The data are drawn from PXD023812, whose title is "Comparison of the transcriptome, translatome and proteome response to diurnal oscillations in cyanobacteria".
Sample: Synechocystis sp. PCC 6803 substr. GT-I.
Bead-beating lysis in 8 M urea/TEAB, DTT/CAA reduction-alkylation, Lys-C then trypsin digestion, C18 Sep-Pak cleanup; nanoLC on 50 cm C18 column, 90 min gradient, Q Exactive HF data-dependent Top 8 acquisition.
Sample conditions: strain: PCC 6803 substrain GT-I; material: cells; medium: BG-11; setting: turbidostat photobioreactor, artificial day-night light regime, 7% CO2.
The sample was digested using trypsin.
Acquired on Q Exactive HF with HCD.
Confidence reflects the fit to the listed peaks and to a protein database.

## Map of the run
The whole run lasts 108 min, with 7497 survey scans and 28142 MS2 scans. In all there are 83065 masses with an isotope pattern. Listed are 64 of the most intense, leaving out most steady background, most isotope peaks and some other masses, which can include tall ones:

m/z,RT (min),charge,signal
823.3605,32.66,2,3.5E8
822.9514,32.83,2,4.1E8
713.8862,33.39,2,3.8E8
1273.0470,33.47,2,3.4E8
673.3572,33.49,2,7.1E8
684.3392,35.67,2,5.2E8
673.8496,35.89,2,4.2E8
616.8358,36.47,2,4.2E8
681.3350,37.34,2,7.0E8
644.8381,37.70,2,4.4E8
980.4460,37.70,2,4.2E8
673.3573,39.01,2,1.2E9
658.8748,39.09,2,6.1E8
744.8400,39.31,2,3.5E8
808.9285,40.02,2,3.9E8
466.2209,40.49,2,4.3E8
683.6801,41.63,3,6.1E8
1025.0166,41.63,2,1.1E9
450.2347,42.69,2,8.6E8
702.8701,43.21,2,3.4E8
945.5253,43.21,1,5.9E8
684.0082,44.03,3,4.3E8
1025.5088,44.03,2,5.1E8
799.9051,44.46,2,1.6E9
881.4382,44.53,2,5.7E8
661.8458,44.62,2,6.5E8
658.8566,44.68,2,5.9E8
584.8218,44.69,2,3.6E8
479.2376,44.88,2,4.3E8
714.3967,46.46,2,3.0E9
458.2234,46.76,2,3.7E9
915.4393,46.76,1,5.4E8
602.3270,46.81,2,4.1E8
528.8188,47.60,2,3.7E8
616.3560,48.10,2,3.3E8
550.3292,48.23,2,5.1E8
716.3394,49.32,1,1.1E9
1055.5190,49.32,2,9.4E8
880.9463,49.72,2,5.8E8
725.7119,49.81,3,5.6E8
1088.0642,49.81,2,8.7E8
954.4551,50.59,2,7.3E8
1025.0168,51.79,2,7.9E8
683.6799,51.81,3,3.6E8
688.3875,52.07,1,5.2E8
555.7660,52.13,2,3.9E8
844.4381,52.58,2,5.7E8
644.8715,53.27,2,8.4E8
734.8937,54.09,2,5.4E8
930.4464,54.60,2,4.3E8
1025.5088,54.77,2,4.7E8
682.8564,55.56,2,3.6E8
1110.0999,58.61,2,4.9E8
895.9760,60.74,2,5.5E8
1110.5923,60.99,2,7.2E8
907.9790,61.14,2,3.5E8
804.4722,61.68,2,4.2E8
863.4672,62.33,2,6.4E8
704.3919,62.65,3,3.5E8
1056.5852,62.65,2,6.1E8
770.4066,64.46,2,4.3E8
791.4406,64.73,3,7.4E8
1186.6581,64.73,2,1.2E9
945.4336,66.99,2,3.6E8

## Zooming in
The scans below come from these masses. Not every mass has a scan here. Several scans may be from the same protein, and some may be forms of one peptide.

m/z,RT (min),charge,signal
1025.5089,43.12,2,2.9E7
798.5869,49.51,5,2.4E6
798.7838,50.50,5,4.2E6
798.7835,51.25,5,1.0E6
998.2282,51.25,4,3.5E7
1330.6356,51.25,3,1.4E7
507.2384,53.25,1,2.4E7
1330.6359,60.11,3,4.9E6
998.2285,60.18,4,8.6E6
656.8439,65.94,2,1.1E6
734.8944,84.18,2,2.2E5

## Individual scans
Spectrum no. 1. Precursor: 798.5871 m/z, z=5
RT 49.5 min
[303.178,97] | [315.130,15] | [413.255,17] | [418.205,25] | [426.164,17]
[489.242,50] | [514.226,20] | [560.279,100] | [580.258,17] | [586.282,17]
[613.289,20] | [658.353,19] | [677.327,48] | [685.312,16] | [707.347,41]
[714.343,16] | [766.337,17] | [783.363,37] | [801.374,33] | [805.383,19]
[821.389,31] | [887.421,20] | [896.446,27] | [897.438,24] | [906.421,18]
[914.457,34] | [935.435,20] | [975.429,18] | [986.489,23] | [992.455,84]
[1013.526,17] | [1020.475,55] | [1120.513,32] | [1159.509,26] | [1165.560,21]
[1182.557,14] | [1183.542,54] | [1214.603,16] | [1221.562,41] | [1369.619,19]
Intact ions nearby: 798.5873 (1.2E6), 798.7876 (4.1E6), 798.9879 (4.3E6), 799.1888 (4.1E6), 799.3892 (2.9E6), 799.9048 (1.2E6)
Top candidate: ALTDNAQSLVN(deam)GAAQAVYNKFPYTTQTQGNNFAADQR
How sure: 80%
Next best: ALTDNAQSLVNGAAQ(deam)AVYNKFPYTTQTQGNNFAADQR 5%
Assignments (best match):
mz,ion
303.178,y(2)
315.130,internal-ADQ
418.205,y(3)
489.242,y(4)
560.279,y(5)
586.282,b(6)
707.347,y(6)
714.343,b(7)
783.363,b(8)-H2O
801.374,b(8)
821.389,y(7)
896.446,b(9)-H2O
897.438,b(9)-NH3
906.421,y(16)²⁺
914.457,b(9)
935.435,y(8)
975.429,y(9)-NH3
992.455,y(9)
1013.526,b(10)
1120.513,y(10)
1182.557,y(20)²⁺
1221.562,y(11)

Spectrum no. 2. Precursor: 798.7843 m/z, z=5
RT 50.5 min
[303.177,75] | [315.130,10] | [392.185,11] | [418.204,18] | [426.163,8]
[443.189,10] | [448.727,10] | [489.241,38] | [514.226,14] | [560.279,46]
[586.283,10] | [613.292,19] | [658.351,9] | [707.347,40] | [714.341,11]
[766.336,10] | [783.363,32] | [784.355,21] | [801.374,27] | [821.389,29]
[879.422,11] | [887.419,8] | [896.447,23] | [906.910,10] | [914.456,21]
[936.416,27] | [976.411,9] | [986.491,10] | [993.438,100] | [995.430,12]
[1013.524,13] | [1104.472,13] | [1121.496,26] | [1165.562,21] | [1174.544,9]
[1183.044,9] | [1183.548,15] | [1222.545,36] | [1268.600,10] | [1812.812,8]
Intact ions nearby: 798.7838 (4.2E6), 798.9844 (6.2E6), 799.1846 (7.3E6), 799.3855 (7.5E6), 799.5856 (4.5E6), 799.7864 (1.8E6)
Top candidate: ALTDNAQSLVN(deam)GAAQAVYNKFPYTTQTQGN(deam)NFAADQR
How sure: 40%
Next best: ALTDNAQSLVNGAAQAVYN(deam)KFPYTTQTQGN(deam)NFAADQR 20%
The peaks do not settle the modification site.
Assignments (best match):
mz,ion
303.177,y(2)
315.130,internal-ADQ
418.204,y(3)
489.241,y(4)
560.279,y(5)
586.283,b(6)
707.347,y(6)
714.341,b(7)
783.363,b(8)-H2O
801.374,b(8)
821.389,y(7)
896.447,b(9)-H2O
906.910,y(16)²⁺
914.456,b(9)
936.416,y(8)
976.411,y(9)-NH3
993.438,y(9)
1013.524,b(10)
1104.472,y(10)-NH3
1121.496,y(10)
1183.044,y(20)²⁺
1183.548,y(20)²⁺ iso1
1222.545,y(11)
1812.812,y(16)

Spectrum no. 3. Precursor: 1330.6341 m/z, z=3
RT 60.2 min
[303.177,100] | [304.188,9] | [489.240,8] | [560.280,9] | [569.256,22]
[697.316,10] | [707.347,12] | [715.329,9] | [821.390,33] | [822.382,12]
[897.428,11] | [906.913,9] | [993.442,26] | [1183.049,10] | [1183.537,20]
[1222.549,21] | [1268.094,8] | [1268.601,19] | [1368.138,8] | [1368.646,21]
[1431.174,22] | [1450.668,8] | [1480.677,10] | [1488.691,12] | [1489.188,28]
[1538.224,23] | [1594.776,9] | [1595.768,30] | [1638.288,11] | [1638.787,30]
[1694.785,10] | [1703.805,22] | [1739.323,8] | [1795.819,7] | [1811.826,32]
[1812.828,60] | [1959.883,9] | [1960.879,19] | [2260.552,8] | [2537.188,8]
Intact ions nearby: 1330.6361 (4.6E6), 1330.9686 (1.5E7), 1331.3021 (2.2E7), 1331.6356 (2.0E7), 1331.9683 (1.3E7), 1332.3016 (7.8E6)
Top candidate: ALTDN(deam)AQSLVNGAAQAVYNKFPYTTQTQGN(deam)NFAADQR
How sure: 50%
Next best: ALTDN(deam)AQSLVNGAAQAVYNKFPYTTQTQGNN(deam)FAADQR 20%; ALTDNAQ(deam)SLVNGAAQAVYNKFPYTTQTQGN(deam)NFAADQR 10%
The peaks do not settle the modification site.
Assignments (best match):
mz,ion
303.177,y(2)
489.240,y(4)
560.280,y(5)
569.256,b(6)-H2O
697.316,b(7)-H2O
707.347,y(6)
715.329,b(7)
821.390,y(7)
897.428,b(9)-H2O
906.913,y(16)²⁺
993.442,y(9)
1183.049,y(20)²⁺
1222.549,y(11)
1268.094,y(22)²⁺
1268.601,y(22)²⁺ iso1
1488.691,y(27)²⁺
1489.188,y(27)²⁺ iso1
1538.224,y(28)²⁺
1594.776,y(29)²⁺
1638.288,y(30)²⁺
1638.787,y(30)²⁺ iso1
1812.828,y(16)
1959.883,y(17)
1960.879,y(17) iso1

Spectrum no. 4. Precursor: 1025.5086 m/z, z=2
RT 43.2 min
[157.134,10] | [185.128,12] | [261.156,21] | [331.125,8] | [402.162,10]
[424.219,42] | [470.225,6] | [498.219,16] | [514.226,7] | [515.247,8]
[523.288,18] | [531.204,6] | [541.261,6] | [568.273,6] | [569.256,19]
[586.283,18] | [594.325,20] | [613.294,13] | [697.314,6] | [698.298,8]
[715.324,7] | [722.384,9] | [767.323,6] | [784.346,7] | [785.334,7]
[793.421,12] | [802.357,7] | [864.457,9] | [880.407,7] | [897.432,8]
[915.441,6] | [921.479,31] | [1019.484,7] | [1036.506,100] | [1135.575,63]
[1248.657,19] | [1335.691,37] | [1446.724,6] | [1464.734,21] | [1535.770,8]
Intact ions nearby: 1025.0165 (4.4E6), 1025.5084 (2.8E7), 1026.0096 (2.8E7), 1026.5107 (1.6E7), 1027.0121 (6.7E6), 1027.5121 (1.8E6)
Top candidate: ALTDNAQ(deam)SLVN(deam)GAAQAVYNK
How sure: 99%
Assignments:
mz,ion
157.134,a(2)
185.128,b(2)
261.156,y(2)
331.125,internal-TDN
402.162,internal-TDNA
424.219,y(3)
498.219,b(5)-NH3
515.247,b(5)
523.288,y(4)
568.273,b(6)-H2O
569.256,b(6)-NH3
586.283,b(6)
594.325,y(5)
697.314,b(7)-H2O
698.298,b(7)-NH3
715.324,b(7)
722.384,y(6)
784.346,b(8)-H2O
785.334,b(8)-NH3
793.421,y(7)
802.357,b(8)
864.457,y(8)
897.432,b(9)-H2O
915.441,b(9)
921.479,y(9)
1019.484,y(10)-NH3
1036.506,y(10)
1135.575,y(11)
1248.657,y(12)
1335.691,y(13)
1446.724,y(14)-H2O
1464.734,y(14)
1535.770,y(15)

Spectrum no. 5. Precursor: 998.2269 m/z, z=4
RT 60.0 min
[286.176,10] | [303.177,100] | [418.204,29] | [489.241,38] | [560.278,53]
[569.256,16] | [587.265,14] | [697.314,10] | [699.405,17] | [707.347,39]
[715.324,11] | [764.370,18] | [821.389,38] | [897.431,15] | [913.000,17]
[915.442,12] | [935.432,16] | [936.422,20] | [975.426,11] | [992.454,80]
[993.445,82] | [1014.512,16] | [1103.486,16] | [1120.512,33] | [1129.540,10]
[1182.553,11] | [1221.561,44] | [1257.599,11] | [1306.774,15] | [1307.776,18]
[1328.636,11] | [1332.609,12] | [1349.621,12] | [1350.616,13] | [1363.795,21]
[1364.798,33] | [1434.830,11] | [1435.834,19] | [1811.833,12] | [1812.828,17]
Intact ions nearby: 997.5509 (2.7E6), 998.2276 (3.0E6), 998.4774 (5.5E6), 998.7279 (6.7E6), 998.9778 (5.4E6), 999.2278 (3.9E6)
Top candidate: ALTDN(deam)AQSLVN(deam)GAAQAVYNKFPYTTQTQGNNFAADQR
How sure: 95%
Assignments:
mz,ion
286.176,b(3)
303.177,y(2)
418.204,y(3)
489.241,y(4)
560.278,y(5)
569.256,b(6)-H2O
587.265,b(6)
697.314,b(7)-H2O
707.347,y(6)
715.324,b(7)
821.389,y(7)
897.431,b(9)-H2O
915.442,b(9)
935.432,y(8)
975.426,y(9)-NH3
992.454,y(9)
1014.512,b(10)
1103.486,y(10)-NH3
1120.512,y(10)
1129.540,b(11)
1182.553,y(20)²⁺
1221.561,y(11)
1257.599,b(13)
1328.636,b(14)
1349.621,y(12)
1350.616,y(12) iso1
1811.833,y(16)
1812.828,y(16) iso1

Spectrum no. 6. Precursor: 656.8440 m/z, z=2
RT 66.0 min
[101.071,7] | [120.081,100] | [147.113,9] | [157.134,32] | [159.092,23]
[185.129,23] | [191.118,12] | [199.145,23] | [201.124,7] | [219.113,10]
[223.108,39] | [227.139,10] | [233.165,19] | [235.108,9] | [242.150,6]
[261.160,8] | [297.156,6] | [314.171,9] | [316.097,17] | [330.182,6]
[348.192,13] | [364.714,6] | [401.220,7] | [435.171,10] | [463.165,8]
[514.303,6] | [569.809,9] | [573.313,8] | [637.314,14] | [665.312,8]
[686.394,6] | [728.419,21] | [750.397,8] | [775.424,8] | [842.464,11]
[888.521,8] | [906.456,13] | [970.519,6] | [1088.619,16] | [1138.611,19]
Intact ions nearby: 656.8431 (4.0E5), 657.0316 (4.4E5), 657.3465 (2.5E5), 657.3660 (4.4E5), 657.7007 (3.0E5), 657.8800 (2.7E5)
Top candidate: FLSSTELQIAFG
How sure: 80%
Assignments:
mz,ion
101.071,immonium Q
120.081,immonium F
223.108,y(2)
233.165,a(2)
261.160,b(2)
330.182,b(3)-H2O
348.192,b(3)
665.312,b(6)
906.456,b(8)

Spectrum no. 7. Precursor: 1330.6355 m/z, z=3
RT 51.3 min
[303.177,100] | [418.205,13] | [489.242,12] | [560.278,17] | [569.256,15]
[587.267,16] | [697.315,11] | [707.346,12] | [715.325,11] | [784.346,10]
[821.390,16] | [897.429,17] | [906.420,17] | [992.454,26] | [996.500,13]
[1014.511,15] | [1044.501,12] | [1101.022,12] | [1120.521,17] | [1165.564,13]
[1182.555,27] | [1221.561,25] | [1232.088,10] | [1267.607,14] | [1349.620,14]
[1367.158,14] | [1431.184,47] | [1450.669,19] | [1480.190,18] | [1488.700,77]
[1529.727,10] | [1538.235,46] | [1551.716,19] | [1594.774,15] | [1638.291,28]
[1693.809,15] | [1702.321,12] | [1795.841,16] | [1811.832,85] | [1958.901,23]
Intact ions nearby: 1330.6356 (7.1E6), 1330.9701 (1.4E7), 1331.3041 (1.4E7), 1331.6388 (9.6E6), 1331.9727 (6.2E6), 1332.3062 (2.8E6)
The same neutral mass as scan 5, in a different charge state, but 9 min earlier. Recurring here: scan 5's y(6), y(7), y(9), y(10), y(11), y(12), y(16) and y(20)²⁺.
Top candidate: ALTDN(deam)AQSLVN(deam)GAAQAVYNKFPYTTQTQGNNFAADQR
How sure: 90%
Assignments:
mz,ion
303.177,y(2)
418.205,y(3)
489.242,y(4)
560.278,y(5)
569.256,b(6)-H2O
587.267,b(6)
697.315,b(7)-H2O
707.346,y(6)
715.325,b(7)
784.346,b(8)-H2O
821.390,y(7)
897.429,b(9)-H2O
906.420,y(16)²⁺
992.454,y(9)
996.500,b(10)-H2O
1014.511,b(10)
1101.022,y(19)²⁺
1120.521,y(10)
1182.555,y(20)²⁺
1221.561,y(11)
1232.088,y(21)²⁺
1267.607,y(22)²⁺
1349.620,y(12)
1367.158,y(24)²⁺
1431.184,y(26)²⁺
1450.669,y(13)
1480.190,y(27)-NH3²⁺
1488.700,y(27)²⁺
1529.727,y(28)-NH3²⁺
1538.235,y(28)²⁺
1551.716,y(14)
1594.774,y(29)²⁺
1638.291,y(30)²⁺
1693.809,y(31)-NH3²⁺
1702.321,y(31)²⁺
1811.832,y(16)
1958.901,y(17)

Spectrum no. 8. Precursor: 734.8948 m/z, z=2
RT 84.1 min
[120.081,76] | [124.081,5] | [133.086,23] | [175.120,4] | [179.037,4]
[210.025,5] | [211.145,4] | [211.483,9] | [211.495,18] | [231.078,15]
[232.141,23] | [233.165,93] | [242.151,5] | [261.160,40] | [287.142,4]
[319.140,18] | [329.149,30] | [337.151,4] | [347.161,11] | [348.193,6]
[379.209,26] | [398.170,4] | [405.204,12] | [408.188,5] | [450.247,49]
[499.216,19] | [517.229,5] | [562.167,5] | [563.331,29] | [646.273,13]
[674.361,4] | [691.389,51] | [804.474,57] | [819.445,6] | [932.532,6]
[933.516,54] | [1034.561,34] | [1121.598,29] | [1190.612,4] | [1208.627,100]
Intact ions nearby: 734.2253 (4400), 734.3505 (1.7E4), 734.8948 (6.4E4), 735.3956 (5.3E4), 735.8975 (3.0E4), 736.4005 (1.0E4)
Top candidate: FLSSTELQIAFGR
How sure: 99%
Assignments:
mz,ion
120.081,immonium F
175.120,y(1)
232.141,y(2)
233.165,a(2)
242.151,internal-LQ
261.160,b(2)
348.193,b(3)
379.209,y(3)
450.247,y(4)
563.331,y(5)
674.361,y(6)-NH3
691.389,y(6)
804.474,y(7)
933.516,y(8)
1034.561,y(9)
1121.598,y(10)
1190.612,y(11)-H2O
1208.627,y(11)

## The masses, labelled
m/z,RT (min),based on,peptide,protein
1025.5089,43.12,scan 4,ALTDNAQ(deam)SLVN(deam)GAAQAVYNK,cpcA
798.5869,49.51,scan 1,ALTDNAQSLVN(deam)GAAQAVYNKFPYTTQTQGNNFAADQR (uncertain),cpcA
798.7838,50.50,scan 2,ALTDNAQSLVN(deam)GAAQAVYNKFPYTTQTQGN(deam)NFAADQR (only a guess),"cpcA, if the peptide is right"
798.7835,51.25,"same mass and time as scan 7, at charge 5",ALTDN(deam)AQSLVN(deam)GAAQAVYNKFPYTTQTQGNNFAADQR,cpcA
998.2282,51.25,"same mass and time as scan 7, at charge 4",ALTDN(deam)AQSLVN(deam)GAAQAVYNKFPYTTQTQGNNFAADQR,cpcA
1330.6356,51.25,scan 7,ALTDN(deam)AQSLVN(deam)GAAQAVYNKFPYTTQTQGNNFAADQR,cpcA
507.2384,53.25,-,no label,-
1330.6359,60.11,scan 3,ALTDN(deam)AQSLVNGAAQAVYNKFPYTTQTQGN(deam)NFAADQR (uncertain),"cpcA, if the peptide is right"
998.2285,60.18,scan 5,ALTDN(deam)AQSLVN(deam)GAAQAVYNKFPYTTQTQGNNFAADQR,cpcA
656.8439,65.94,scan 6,FLSSTELQIAFG (uncertain),"cpcA, if the peptide is right"
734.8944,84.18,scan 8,FLSSTELQIAFGR,cpcA

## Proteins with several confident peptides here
- Scans 1, 4, 5, 7 and 8: 3 peptides of C-phycocyanin alpha subunit (cpcA, Q54715). These scans cover residues 18-30 and 43-79 of its 162 residues. Scans 2, 3 and 6 may belong here too.